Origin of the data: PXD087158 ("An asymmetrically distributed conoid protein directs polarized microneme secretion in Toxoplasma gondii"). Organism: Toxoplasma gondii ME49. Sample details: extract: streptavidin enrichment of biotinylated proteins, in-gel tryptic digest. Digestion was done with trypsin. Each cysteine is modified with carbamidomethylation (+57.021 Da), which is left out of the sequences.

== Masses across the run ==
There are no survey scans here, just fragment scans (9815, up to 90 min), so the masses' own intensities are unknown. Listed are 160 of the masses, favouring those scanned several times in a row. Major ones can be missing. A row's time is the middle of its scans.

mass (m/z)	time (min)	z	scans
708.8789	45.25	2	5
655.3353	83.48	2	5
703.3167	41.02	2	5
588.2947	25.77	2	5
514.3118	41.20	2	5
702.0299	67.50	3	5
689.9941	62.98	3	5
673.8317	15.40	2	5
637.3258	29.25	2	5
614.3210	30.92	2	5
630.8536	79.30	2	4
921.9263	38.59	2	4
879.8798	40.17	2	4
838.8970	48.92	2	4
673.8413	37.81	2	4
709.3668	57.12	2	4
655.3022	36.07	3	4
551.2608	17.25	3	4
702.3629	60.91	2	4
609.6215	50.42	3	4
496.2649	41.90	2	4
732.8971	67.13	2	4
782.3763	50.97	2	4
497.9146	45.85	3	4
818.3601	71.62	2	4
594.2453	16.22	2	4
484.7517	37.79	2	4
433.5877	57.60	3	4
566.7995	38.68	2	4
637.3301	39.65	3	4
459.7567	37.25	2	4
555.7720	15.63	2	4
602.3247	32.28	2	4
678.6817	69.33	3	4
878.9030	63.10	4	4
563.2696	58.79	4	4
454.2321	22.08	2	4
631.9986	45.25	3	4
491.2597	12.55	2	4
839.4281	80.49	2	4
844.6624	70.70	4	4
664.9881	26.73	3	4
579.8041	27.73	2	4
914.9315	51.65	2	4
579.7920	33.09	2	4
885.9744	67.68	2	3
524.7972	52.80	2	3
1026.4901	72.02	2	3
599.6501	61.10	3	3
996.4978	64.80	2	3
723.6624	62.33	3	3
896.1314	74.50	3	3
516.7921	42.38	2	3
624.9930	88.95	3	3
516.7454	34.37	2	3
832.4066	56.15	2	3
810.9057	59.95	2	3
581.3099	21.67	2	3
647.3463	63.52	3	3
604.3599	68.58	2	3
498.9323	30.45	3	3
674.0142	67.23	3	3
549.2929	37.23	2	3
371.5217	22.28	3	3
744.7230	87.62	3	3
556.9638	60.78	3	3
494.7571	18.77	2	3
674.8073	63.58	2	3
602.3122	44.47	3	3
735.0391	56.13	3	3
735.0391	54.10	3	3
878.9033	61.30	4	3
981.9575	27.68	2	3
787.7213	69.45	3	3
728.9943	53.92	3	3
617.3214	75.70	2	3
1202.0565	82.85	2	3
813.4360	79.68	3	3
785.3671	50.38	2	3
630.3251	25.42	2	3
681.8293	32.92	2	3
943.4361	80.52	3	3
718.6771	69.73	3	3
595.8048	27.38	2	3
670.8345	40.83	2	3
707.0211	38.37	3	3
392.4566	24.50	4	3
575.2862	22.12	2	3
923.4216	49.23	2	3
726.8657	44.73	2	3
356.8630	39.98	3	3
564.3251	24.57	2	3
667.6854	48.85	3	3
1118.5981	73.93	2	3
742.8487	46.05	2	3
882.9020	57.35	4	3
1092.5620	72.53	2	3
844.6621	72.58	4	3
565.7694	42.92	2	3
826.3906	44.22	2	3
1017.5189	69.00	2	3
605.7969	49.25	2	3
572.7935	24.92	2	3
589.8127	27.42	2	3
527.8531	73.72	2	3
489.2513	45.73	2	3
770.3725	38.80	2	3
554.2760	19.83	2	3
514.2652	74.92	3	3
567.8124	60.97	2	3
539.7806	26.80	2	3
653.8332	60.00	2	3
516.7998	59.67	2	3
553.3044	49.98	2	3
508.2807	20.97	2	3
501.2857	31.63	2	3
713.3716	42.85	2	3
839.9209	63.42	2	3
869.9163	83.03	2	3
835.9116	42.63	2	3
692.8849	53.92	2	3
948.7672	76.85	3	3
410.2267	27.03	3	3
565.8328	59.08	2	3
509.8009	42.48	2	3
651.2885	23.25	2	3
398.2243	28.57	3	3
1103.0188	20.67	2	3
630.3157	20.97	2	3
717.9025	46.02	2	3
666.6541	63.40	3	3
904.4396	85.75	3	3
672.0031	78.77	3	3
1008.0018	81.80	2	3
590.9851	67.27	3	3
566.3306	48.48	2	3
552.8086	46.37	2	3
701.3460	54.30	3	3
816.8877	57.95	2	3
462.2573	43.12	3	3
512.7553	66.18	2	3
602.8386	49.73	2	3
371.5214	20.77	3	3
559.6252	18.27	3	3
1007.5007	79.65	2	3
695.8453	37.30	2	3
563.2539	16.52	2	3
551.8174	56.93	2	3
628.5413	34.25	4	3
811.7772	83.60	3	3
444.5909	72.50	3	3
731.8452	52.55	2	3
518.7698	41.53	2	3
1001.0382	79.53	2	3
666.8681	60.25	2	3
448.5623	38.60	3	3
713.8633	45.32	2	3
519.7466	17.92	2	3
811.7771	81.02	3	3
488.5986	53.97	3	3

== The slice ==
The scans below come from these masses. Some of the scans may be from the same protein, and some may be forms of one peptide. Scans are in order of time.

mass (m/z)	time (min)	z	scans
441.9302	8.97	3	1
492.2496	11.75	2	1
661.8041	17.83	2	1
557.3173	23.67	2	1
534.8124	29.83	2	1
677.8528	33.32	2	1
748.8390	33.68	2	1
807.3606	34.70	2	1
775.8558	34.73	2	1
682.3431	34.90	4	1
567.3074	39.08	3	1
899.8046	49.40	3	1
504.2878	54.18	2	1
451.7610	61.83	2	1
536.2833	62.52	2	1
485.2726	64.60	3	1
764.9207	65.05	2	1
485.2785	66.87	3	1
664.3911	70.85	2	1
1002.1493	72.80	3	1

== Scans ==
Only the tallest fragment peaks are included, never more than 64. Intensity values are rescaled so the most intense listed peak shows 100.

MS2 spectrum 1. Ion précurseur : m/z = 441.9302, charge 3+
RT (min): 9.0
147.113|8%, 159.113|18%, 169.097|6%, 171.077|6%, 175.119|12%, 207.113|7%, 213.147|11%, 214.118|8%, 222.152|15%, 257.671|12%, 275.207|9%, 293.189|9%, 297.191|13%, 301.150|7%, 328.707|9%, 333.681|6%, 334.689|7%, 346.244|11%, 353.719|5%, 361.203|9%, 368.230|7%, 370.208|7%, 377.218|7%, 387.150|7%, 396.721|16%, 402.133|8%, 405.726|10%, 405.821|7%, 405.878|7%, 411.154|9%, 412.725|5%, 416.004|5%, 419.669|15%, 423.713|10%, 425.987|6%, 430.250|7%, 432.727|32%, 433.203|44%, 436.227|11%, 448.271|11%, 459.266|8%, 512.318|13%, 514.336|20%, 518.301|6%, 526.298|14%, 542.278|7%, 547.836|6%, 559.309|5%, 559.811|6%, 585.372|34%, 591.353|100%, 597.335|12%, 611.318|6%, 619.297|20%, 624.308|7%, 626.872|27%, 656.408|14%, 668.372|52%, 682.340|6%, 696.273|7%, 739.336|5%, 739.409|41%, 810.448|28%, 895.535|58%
Interpreted peaks:
147.113: y1
169.097: internal PA
214.118: internal AAA
222.152: y4 2+
257.671: y5 2+
275.207: y2
293.189: y6 2+
297.191: internal AKP
301.150: b4
328.707: y7 2+
334.689: b8 2+
346.244: y3
361.203: b9-H2O 2+
368.230: internal AKPA
370.208: b9 2+
396.721: b10-H2O 2+
405.726: b10 2+
432.727: b11-NH3 2+
448.271: y10 2+
512.318: y11 2+
514.336: y5
526.298: b6
547.836: y12 2+
585.372: y6
591.353: y13 2+
597.335: b7
626.872: y14 2+
656.408: y7
668.372: b8
739.409: b9
810.448: b10
895.535: y10
Top hit: AASAKPAAAAAPAKK
Confidence: 99%
From: Histone H1 (TGME49_315570, A0A125YI75)

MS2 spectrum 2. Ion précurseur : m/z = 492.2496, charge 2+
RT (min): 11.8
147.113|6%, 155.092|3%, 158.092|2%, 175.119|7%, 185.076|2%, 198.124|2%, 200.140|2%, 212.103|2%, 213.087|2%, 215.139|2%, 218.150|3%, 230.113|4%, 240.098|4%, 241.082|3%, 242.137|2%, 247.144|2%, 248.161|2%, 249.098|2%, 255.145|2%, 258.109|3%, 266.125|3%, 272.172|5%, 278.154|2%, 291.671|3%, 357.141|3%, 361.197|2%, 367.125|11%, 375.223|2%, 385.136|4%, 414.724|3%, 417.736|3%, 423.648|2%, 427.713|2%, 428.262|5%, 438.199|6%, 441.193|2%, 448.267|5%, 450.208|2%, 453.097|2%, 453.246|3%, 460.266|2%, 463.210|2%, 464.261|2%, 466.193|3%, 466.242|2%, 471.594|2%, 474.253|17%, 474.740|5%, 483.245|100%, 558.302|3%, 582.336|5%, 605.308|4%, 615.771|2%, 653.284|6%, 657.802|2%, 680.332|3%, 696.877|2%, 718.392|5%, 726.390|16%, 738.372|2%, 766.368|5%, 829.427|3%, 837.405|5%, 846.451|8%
Interpreted peaks:
158.092: y1-NH3
175.119: y1
212.103: internal PN
230.113: a2
240.098: b2-H2O
241.082: b2-NH3
242.137: y4 2+
255.145: y2-NH3
258.109: b2
272.172: y2
291.671: y5 2+
385.136: b4-NH3
466.242: y4-NH3
483.245: prec-H2O 2+
582.336: y5
726.390: y7
Top hit: QEGSVPNPR
Confidence: 98%
From: AP2 domain transcription factor AP2VIII-4 (AP2VIII4, S8F1W8)

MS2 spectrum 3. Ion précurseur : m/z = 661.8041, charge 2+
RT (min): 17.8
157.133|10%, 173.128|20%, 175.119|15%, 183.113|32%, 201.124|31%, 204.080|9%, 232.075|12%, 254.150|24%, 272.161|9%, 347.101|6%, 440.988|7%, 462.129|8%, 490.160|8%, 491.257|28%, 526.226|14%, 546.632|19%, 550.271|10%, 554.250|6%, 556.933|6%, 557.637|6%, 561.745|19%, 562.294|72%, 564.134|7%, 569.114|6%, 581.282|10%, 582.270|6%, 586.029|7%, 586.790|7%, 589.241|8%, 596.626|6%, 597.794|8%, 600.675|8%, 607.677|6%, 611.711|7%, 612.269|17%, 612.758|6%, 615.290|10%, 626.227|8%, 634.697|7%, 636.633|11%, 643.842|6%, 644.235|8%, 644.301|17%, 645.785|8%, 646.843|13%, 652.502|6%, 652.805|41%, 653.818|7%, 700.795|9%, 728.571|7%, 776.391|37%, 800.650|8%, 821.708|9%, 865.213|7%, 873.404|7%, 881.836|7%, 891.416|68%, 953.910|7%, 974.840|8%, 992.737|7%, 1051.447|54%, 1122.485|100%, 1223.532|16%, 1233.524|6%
Interpreted peaks:
173.128: a2
175.119: y1
183.113: b2-H2O
201.124: b2
204.080: internal AC-CO
232.075: internal AC
254.150: b3-H2O
272.161: b3
347.101: internal ACD
462.129: internal ACDD
490.160: internal CDDV
491.257: y5
526.226: y10 2+
561.745: y11 2+
562.294: y6
612.269: y12 2+
644.235: b6-H2O
652.805: prec-H2O 2+
776.391: y8
873.404: y9-H2O
891.416: y9
1051.447: y10
1122.485: y11
1223.532: y12
Top hit: VTACDDVASSAAR
Confidence: 99%
From: AP2 domain transcription factor AP2VIII-4 (AP2VIII4, S8F1W8)

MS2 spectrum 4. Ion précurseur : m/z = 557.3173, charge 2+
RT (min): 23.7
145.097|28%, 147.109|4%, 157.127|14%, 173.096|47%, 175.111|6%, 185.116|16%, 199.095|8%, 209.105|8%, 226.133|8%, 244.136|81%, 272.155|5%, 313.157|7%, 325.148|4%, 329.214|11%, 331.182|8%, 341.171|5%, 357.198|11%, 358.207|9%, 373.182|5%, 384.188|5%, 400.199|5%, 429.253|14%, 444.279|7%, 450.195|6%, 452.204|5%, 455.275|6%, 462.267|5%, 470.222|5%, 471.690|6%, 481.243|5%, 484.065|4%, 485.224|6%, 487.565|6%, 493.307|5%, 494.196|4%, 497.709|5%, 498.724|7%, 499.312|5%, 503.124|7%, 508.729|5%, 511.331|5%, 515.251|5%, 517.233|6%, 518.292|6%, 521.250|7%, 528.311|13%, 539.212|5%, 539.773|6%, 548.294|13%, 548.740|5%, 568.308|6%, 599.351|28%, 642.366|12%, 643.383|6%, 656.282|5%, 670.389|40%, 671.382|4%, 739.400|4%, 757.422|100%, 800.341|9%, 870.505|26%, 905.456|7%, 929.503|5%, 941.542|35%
Interpreted peaks:
145.097: a2
358.207: y3
462.267: y10-H2O 2+
528.311: y5
568.308: b7-H2O
599.351: y6
670.389: y7
757.422: y8
870.505: y9
941.542: y10
Top hit: TAALSAAVANPK
Confidence: 99%
From: AP2 domain transcription factor AP2VIII-4 (AP2VIII4, S8F1W8)

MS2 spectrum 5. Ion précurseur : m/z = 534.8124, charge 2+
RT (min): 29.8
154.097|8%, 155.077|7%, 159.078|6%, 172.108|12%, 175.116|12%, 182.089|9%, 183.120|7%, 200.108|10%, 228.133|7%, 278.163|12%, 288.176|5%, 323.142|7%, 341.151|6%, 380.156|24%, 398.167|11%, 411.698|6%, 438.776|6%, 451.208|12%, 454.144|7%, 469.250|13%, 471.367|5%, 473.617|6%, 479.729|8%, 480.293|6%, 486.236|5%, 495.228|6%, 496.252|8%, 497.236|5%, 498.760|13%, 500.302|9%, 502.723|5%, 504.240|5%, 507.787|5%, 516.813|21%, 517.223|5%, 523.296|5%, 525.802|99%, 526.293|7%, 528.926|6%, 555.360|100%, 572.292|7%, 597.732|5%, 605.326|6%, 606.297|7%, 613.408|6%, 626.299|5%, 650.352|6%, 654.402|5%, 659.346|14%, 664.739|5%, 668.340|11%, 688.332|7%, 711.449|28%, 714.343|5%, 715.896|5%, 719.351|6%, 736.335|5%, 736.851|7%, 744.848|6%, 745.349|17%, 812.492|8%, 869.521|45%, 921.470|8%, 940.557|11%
Interpreted peaks:
172.108: a2
175.116: y1
182.089: b2-H2O
341.151: b4-NH3
398.167: b5-NH3
496.252: b6-H2O
497.236: b6-NH3
525.802: prec-H2O 2+
526.293: prec-NH3 2+
555.360: y5
711.449: y7
812.492: y8
869.521: y9
940.557: y10
Top hit: QAGTGVPLAVR
Confidence: 99%
From: AP2 domain transcription factor AP2VIII-4 (AP2VIII4, S8F1W8)

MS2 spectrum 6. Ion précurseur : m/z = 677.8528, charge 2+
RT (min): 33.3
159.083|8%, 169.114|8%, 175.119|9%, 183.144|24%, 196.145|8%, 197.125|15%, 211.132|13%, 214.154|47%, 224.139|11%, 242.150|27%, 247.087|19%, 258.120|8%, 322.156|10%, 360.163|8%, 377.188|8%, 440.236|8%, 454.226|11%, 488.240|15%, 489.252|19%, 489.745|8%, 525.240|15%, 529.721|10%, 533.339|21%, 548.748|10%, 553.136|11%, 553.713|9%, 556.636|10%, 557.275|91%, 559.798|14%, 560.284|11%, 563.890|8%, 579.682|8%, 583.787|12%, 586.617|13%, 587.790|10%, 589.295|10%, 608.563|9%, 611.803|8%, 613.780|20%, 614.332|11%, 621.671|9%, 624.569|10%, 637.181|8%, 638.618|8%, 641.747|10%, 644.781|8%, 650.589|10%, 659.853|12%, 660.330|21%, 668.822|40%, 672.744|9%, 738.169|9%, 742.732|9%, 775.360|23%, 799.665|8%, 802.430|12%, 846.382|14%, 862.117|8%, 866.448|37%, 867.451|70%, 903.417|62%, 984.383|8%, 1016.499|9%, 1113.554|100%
Interpreted peaks:
175.119: y1
214.154: a2
224.139: b2-H2O
242.150: b2
322.156: y6-NH3 2+
454.226: internal PLGAD
488.240: y4
557.275: y11 2+
589.295: y5
660.330: y6
775.360: y7
867.451: b9
903.417: y9
1016.499: y10
1113.554: y11
Top hit: QLPLGADATPSER
Confidence: 99%
From: AP2 domain transcription factor AP2VIII-4 (AP2VIII4, S8F1W8)

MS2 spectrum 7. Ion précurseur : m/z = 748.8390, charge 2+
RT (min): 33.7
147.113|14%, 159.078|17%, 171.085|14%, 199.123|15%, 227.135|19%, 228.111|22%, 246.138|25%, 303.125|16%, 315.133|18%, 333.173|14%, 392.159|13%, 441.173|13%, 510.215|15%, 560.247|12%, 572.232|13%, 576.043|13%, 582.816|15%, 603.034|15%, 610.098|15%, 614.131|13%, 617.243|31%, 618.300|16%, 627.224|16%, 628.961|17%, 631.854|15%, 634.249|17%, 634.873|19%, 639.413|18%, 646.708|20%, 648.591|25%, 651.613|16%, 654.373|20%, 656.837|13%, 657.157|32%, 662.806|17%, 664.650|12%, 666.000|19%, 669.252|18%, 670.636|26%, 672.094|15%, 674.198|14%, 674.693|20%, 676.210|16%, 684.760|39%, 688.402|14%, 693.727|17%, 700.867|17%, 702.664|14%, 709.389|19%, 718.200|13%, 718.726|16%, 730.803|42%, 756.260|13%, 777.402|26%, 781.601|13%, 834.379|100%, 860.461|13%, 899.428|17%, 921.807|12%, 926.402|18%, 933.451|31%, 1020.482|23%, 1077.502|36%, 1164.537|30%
Interpreted peaks:
147.113: y1
159.078: b2
315.133: b4-H2O
834.379: y7
933.451: y8
1020.482: y9
1077.502: y10
1164.537: y11
Top hit: ASSSSGSVGPSEMWK
Confidence: 99%
From: AP2 domain transcription factor AP2VIII-4 (AP2VIII4, S8F1W8)

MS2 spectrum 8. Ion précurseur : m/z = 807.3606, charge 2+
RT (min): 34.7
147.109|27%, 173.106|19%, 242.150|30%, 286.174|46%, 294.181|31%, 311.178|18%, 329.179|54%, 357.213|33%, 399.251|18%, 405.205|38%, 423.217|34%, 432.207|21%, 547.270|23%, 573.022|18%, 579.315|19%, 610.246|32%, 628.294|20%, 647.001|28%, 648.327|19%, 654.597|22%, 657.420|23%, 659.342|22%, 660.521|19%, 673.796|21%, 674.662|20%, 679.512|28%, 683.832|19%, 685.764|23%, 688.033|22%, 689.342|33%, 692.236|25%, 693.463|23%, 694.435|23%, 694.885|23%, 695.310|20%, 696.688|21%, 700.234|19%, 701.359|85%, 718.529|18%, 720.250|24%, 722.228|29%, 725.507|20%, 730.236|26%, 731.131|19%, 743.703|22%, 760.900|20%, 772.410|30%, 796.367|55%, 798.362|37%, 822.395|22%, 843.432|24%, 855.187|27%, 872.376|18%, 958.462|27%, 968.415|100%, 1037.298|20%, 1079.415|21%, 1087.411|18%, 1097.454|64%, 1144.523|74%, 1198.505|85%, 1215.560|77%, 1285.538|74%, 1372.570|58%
Interpreted peaks:
242.150: b3
294.181: y2
329.179: b4
579.315: y5
628.294: b7-H2O
796.367: y7
798.362: prec-H2O 2+
968.415: y9
1097.454: y10
1198.505: y11
1285.538: y12
1372.570: y13
Top hit: AGLSSTEGDGCGVEFK
Confidence: 99%
From: AP2 domain transcription factor AP2VIII-4 (AP2VIII4, S8F1W8)

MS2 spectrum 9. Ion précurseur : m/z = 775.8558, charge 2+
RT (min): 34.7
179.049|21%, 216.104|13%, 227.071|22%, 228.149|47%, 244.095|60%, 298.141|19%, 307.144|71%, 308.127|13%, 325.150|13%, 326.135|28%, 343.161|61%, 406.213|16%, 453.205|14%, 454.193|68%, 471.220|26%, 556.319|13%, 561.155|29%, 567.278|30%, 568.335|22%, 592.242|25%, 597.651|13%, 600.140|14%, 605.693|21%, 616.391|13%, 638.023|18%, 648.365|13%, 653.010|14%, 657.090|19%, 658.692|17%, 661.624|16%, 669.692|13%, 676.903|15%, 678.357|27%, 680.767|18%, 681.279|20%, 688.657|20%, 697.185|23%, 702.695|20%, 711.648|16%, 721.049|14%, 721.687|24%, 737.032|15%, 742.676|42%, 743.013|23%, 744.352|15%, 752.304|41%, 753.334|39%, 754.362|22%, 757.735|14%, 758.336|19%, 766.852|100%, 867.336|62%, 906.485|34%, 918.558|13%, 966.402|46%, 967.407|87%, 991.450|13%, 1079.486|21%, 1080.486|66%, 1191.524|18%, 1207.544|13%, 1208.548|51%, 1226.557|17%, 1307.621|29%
Interpreted peaks:
179.049: y1
244.095: b2
307.144: y2
325.150: b3-H2O
326.135: b3-NH3
343.161: b3
406.213: y3
453.205: b4-H2O
454.193: b4-NH3
471.220: b4
567.278: b5-NH3
752.304: y6
867.336: y7
966.402: y8
967.407: y8 isotope
1079.486: y9
1080.486: y9 isotope
1207.544: y10
1208.548: y10 isotope
Top hit: QDVQIVDCGEVKC at M+1
Confidence: 90%
From: peptidylprolyl isomerase (TGME49_283850, S8F548)

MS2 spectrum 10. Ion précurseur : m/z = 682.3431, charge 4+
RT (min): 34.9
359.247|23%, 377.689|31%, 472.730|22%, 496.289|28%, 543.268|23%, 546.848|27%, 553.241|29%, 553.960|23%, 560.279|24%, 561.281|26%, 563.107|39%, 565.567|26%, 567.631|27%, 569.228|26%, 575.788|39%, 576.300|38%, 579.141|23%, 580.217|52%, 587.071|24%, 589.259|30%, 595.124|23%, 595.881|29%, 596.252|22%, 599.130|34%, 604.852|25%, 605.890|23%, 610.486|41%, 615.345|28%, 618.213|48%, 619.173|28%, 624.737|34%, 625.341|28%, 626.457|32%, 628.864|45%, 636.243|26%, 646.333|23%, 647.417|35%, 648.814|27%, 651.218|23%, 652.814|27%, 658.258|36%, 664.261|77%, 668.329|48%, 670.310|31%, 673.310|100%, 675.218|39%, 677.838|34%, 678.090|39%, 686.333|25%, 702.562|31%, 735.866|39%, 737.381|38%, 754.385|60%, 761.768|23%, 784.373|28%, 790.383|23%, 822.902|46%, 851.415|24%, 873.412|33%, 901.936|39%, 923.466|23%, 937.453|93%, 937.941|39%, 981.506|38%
Interpreted peaks:
377.689: y6 2+
472.730: b9 2+
576.300: y11-H2O 2+
625.341: y5
677.838: prec-H2O 4+
678.090: prec-NH3 4+
686.333: b14 2+
735.866: b15 2+
737.381: y21 3+
754.385: y6
822.902: b17 2+
851.415: b26 3+
873.412: b18 2+
901.936: b19 2+
937.453: b20 2+
981.506: y9
Top hit: SSLGGDRRDEAGVAVSSTGAVEEHIAR
Confidence: 99%
From: AP2 domain transcription factor AP2VIII-4 (AP2VIII4, S8F1W8)

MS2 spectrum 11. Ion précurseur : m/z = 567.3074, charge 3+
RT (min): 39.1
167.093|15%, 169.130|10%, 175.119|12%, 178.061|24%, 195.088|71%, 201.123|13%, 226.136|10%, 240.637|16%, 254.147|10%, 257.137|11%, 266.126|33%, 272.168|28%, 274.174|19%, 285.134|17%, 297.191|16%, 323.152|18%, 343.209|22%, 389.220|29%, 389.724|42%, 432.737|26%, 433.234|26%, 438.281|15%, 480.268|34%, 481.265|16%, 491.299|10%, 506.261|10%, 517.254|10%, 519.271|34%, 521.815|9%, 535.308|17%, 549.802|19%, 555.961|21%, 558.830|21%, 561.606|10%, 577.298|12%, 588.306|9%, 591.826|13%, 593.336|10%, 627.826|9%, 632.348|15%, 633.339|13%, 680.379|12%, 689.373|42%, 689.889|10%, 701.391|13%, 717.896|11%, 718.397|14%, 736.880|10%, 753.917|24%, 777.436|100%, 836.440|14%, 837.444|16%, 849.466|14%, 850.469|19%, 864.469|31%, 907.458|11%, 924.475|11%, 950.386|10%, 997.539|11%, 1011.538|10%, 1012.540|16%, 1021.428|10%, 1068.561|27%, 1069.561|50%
Interpreted peaks:
167.093: a2
175.119: y1
195.088: b2
201.123: internal SL
240.637: y4 2+
266.126: b3
272.168: y2
323.152: b4
343.209: y3
389.220: y7 2+
432.737: y8 2+
480.268: y4
519.271: b6
632.348: b7
680.379: y6
689.373: b8
717.896: y14 2+
718.397: y14 2+ isotope
777.436: y7
836.440: b9
864.469: y8
1011.538: y9
1068.561: y10
Top hit: GHAGPVLGFSPSLHAPR
Confidence: 99%
From: AP2 domain transcription factor AP2VIII-4 (AP2VIII4, S8F1W8)

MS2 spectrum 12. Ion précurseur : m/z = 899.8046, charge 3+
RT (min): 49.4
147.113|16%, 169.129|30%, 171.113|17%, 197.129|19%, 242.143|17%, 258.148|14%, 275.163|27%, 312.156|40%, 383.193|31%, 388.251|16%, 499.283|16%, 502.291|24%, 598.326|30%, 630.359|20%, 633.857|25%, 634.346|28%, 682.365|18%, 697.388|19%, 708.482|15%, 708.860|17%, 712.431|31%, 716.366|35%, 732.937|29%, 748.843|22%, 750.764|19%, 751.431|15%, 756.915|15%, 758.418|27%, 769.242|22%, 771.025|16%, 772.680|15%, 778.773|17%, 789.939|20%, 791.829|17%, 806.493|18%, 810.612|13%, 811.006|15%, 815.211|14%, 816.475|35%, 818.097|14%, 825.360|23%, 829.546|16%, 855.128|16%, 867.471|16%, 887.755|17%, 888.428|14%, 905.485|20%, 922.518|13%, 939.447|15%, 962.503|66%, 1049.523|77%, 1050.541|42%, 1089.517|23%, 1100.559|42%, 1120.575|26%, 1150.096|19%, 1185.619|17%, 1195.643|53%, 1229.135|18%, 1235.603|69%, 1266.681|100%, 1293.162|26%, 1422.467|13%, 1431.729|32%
Interpreted peaks:
147.113: y1
171.113: b2
197.129: internal PV
258.148: y2-NH3
312.156: internal PVD
383.193: internal DAPV
388.251: y3
499.283: b6
502.291: y4
598.326: b13 2+
630.359: y5
682.365: b15 2+
716.366: y13 2+
758.418: y6
888.428: y17 2+
905.485: y7
962.503: y8
1049.523: y9
1120.575: y10
1195.643: b13
1235.603: y11
1266.681: b14
1431.729: y13
Top hit: LGASAVGRPLASDAPVDASGFQQNIQK
Confidence: 99%
From: AP2 domain transcription factor AP2VIII-4 (AP2VIII4, S8F1W8)

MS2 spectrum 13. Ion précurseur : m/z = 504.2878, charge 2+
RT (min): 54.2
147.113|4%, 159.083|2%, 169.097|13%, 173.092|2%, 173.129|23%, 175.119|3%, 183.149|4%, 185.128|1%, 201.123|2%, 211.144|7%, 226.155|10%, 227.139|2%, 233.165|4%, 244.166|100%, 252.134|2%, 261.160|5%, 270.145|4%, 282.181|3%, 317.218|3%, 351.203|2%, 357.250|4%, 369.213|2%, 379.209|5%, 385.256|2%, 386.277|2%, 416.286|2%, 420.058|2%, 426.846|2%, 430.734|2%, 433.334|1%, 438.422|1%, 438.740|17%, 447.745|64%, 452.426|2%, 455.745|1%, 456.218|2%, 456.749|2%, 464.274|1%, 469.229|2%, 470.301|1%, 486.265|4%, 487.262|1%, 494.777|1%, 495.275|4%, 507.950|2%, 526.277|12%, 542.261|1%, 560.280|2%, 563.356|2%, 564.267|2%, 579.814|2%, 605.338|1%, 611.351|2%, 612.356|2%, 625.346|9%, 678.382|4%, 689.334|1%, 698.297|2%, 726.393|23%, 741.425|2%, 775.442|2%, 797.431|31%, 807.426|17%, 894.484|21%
Interpreted peaks:
169.097: internal PA
173.092: internal AT
173.129: internal TV-CO
175.119: y1
183.149: a2
201.123: internal TV
211.144: b2
252.134: internal PAT-H2O
270.145: internal PAT
282.181: b3
369.213: internal PATV
379.209: y3
438.740: y8-H2O 2+
447.745: y8 2+
526.277: y4
611.351: b6-H2O
625.346: y5
726.393: y6
797.431: y7
894.484: y8
Top hit: IPATVFGFR
Confidence: 99%
From: AP2 domain transcription factor AP2VIII-4 (AP2VIII4, S8F1W8)

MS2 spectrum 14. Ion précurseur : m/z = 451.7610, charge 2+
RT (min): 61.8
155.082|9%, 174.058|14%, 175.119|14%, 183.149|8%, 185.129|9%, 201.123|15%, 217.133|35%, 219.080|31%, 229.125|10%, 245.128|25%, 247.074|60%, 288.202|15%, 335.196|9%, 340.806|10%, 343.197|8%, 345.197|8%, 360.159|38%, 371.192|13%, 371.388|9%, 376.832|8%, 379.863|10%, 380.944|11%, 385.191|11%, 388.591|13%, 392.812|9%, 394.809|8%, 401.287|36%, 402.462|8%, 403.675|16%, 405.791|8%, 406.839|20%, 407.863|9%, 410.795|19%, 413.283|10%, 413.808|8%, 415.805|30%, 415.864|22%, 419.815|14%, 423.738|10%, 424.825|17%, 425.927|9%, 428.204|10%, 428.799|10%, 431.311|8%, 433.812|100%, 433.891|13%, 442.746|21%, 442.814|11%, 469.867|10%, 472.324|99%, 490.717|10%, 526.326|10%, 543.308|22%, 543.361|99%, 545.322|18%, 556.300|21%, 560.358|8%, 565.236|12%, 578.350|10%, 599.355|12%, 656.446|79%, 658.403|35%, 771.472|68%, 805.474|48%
Interpreted peaks:
175.119: y1
185.129: internal LA
219.080: a2
247.074: b2
288.202: y2
360.159: b3
371.192: internal DLAA
401.287: y3
472.324: y4
543.361: y5
656.446: y6
771.472: y7
Top hit: MDLAAILR
Confidence: 99%
From: AP2 domain transcription factor AP2VIII-4 (AP2VIII4, S8F1W8)

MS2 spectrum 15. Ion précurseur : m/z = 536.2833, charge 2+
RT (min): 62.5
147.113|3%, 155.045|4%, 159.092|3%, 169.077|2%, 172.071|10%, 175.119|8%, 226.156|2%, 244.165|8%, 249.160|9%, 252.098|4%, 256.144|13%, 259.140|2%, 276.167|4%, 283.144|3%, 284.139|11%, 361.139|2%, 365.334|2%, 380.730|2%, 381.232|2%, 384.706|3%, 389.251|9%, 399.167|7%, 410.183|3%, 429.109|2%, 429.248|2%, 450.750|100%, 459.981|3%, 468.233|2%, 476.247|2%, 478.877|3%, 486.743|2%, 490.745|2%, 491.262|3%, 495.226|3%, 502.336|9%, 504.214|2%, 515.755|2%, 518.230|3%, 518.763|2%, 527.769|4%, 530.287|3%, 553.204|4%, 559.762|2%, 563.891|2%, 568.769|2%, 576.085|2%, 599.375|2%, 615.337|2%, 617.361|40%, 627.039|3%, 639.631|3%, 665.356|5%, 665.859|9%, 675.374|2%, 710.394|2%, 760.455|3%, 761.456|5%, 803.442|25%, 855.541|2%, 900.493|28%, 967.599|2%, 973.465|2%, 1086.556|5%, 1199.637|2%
Interpreted peaks:
155.045: b2-NH3
159.092: immonium W
172.071: b2
175.119: y1
252.098: b3-NH3
256.144: internal PW-CO
259.140: y2-NH3
276.167: y2
284.139: internal PW
389.251: y3
399.167: internal PWD
450.750: y7 2+
502.336: y4
527.769: prec-NH3 2+
553.204: b5-NH3
617.361: y5
803.442: y6
900.493: y7
Top hit: GNPWDLLTR
Confidence: 99%
From: AP2 domain transcription factor AP2VIII-4 (AP2VIII4, S8F1W8)

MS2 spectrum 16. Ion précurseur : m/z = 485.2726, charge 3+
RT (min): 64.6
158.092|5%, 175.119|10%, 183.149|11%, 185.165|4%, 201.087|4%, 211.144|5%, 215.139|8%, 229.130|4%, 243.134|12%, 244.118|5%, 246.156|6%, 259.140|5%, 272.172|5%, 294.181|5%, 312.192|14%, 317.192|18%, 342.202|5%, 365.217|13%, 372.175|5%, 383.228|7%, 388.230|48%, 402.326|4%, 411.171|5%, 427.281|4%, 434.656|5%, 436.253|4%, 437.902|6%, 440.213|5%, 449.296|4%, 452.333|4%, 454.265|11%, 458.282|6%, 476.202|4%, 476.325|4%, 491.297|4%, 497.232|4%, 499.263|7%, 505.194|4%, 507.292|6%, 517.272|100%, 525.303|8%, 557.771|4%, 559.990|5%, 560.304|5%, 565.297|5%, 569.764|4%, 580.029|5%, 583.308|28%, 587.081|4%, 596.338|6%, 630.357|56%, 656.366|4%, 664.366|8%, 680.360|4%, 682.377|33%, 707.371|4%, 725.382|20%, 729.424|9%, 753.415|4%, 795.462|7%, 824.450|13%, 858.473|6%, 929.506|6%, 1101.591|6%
Interpreted peaks:
158.092: y1-NH3
175.119: y1
183.149: internal PL-CO
201.087: internal AE
211.144: internal PL
215.139: internal LT
229.130: y2-NH3
243.134: internal LE
246.156: y2
259.140: y5 2+
294.181: internal PLT-H2O
312.192: internal PLT
317.192: y3
342.202: internal EVL
365.217: y7 2+
383.228: internal APLT
388.230: y4
436.253: b5-H2O
454.265: b5
499.263: y5-H2O
507.292: b6-H2O
517.272: y5
525.303: b6
583.308: internal PLTAAE
596.338: b7
630.357: y6
656.366: y13 2+
707.371: b8-H2O
725.382: b8
729.424: y7
824.450: b9
858.473: y8
929.506: y9
1101.591: y11
Top hit: AAPLTAAEVLEAAAR
Confidence: 99%
From: AP2 domain transcription factor AP2VIII-4 (AP2VIII4, S8F1W8)

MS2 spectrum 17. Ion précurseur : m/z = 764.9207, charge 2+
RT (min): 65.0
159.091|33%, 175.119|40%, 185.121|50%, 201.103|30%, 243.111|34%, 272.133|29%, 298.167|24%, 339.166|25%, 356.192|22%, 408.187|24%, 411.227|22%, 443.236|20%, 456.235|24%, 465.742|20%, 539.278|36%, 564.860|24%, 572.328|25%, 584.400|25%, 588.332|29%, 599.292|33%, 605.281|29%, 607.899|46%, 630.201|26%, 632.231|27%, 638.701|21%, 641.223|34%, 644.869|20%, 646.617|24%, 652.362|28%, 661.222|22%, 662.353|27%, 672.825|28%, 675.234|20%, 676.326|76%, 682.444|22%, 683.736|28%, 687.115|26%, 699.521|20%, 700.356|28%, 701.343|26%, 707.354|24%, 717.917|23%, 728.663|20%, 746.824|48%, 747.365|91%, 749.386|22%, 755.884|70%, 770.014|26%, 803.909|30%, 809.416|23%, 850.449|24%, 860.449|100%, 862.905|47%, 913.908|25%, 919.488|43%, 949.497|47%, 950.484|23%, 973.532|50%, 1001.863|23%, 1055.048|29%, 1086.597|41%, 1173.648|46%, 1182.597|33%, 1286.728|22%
Interpreted peaks:
175.119: y1
243.111: b2
339.166: b3-NH3
356.192: b3
539.278: b5-NH3
605.281: y5
652.362: b6-NH3
676.326: y6
747.365: y7
860.449: y8
973.532: y9
1173.648: y11
1286.728: y12
Top hit: QNLSLLLAAAETER
Confidence: 99%
From: AP2 domain transcription factor AP2VIII-4 (AP2VIII4, S8F1W8)

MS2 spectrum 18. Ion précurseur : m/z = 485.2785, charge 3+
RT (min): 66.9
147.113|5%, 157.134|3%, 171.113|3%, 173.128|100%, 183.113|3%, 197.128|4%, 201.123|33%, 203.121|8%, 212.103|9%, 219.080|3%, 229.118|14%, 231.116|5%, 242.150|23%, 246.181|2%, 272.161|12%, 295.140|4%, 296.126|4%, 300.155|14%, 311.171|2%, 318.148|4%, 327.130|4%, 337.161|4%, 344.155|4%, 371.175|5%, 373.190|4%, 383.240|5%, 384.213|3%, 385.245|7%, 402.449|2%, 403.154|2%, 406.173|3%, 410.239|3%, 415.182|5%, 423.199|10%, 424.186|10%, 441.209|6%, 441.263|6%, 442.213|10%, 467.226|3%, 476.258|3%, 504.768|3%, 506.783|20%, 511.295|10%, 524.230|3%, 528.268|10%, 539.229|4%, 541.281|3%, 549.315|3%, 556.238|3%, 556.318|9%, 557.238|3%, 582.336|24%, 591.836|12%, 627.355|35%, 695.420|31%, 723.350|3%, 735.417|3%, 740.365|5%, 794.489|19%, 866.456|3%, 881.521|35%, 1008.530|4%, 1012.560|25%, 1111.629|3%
Interpreted peaks:
147.113: y1
171.113: internal AV
173.128: a2
183.113: b2-H2O
201.123: b2
203.121: internal VM-CO
219.080: internal MS
231.116: internal VM
242.150: internal AAV
246.181: y2
272.161: b3
318.148: internal VMS
337.161: internal AQH
373.190: internal AAVM
383.240: y3
441.263: y8 2+
506.783: y9 2+
511.295: y4
556.318: y10 2+
582.336: y5
591.836: y11 2+
627.355: y12 2+
695.420: y6
794.489: y7
881.521: y8
1012.560: y9
1111.629: y10
Top hit: SIAAVMSVLAQHVK
Confidence: 50%
Could also be: SLAAVMSVLAQHVK, 50%
Leucine and isoleucine cannot be told apart here.
From: AP2 domain transcription factor AP2VIII-4 (AP2VIII4, S8F1W8)

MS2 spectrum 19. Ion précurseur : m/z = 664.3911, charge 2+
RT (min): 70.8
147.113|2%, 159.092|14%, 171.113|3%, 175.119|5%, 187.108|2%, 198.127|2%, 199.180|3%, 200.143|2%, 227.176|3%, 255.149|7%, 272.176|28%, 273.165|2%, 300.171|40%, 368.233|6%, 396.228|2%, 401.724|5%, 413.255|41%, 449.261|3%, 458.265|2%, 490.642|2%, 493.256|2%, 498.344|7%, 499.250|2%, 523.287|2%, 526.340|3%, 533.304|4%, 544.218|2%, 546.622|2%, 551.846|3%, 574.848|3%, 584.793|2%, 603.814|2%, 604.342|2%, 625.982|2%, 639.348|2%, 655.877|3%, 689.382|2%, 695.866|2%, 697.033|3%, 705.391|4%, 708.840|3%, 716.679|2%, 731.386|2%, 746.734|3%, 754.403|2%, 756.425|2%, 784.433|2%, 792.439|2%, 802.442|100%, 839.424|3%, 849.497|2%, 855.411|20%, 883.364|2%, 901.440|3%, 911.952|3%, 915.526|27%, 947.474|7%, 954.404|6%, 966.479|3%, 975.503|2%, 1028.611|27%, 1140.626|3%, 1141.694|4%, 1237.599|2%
Interpreted peaks:
159.092: immonium W
175.119: y1
199.180: internal LL-CO
227.176: internal LL
272.176: a2
300.171: b2
401.724: y8 2+
413.255: b3
449.261: y9-H2O 2+
458.265: y9 2+
498.344: a4
526.340: b4
533.304: y5
604.342: y6
655.877: prec-NH3 2+
705.391: y7
784.433: y8-H2O
802.442: y8
915.526: y9
1028.611: y10
1141.694: y11
Top hit: WLLLPTASASLR
Confidence: 99%
From: AP2 domain transcription factor AP2VIII-4 (AP2VIII4, S8F1W8)

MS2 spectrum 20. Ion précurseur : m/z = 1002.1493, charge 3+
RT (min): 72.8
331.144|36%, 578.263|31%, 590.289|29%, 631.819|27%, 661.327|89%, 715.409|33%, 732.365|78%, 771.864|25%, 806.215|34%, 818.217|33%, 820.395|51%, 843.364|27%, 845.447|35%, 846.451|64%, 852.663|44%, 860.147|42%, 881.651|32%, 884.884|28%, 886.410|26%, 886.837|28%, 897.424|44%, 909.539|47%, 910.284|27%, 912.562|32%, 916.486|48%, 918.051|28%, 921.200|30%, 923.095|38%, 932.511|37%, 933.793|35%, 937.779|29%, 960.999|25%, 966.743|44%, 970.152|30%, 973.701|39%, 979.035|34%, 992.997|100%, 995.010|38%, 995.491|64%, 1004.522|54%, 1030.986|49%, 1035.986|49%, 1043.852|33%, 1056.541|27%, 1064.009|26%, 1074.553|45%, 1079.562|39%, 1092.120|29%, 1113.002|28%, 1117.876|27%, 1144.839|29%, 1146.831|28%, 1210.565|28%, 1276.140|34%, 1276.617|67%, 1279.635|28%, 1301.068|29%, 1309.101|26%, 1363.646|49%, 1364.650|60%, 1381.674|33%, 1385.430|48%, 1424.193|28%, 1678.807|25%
Interpreted peaks:
331.144: internal VCA
578.263: b11 2+
590.289: y5
661.327: y6
732.365: y7
820.395: b16 2+
845.447: y8
846.451: y8 isotope
916.486: y9
995.491: b10
1056.541: y11-H2O
1074.553: y11
1276.617: y13
1363.646: y14
1364.650: y14 isotope
Top hit: GHQGTSSQIVCAVSNLSSDASALAAQTADR at M+2
Confidence: 90%
From: AP2 domain transcription factor AP2VIII-4 (AP2VIII4, S8F1W8)

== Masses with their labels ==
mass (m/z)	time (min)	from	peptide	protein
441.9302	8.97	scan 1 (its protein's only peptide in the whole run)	AASAKPAAAAAPAKK	Histone H1 (A0A125YI75) (rests on one peptide)
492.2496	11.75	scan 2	QEGSVPNPR	AP2VIII4
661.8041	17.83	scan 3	VTACDDVASSAAR	AP2VIII4
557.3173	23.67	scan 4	TAALSAAVANPK	AP2VIII4
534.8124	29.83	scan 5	QAGTGVPLAVR	AP2VIII4
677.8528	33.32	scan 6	QLPLGADATPSER	AP2VIII4
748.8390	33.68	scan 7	ASSSSGSVGPSEMWK	AP2VIII4
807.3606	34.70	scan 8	AGLSSTEGDGCGVEFK	AP2VIII4
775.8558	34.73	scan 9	QDVQIVDCGEVKC at M+1	peptidylprolyl isomerase (S8F548)
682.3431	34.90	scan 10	SSLGGDRRDEAGVAVSSTGAVEEHIAR	AP2VIII4
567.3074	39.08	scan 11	GHAGPVLGFSPSLHAPR	AP2VIII4
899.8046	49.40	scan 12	LGASAVGRPLASDAPVDASGFQQNIQK	AP2VIII4
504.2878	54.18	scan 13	IPATVFGFR	AP2VIII4
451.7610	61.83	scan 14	MDLAAILR	AP2VIII4
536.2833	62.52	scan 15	GNPWDLLTR	AP2VIII4
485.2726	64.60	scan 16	AAPLTAAEVLEAAAR	AP2VIII4
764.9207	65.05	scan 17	QNLSLLLAAAETER	AP2VIII4
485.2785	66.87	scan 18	SIAAVMSVLAQHVK (I or L uncertain)	AP2VIII4
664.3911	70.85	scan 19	WLLLPTASASLR	AP2VIII4
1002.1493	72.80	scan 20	GHQGTSSQIVCAVSNLSSDASALAAQTADR at M+2	AP2VIII4

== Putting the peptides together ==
- Scans 2, 3, 4, 5, 6, 7, 8, 10, 11, 12, 13, 14, 15, 16, 17, 18, 19 and 20: 18 peptides of AP2 domain transcription factor AP2VIII-4 (AP2VIII4, S8F1W8). These scans cover residues 130-146, 186-215, 259-267, 623-634, 792-818, 941-953, 978-986, 1142-1152, 1314-1326, 1590-1605, 1704-1718, 1874-1900, 2170-2181, 2768-2781, 2807-2814, 2862-2876, 2919-2927 and 2934-2947 of its 3416 residues.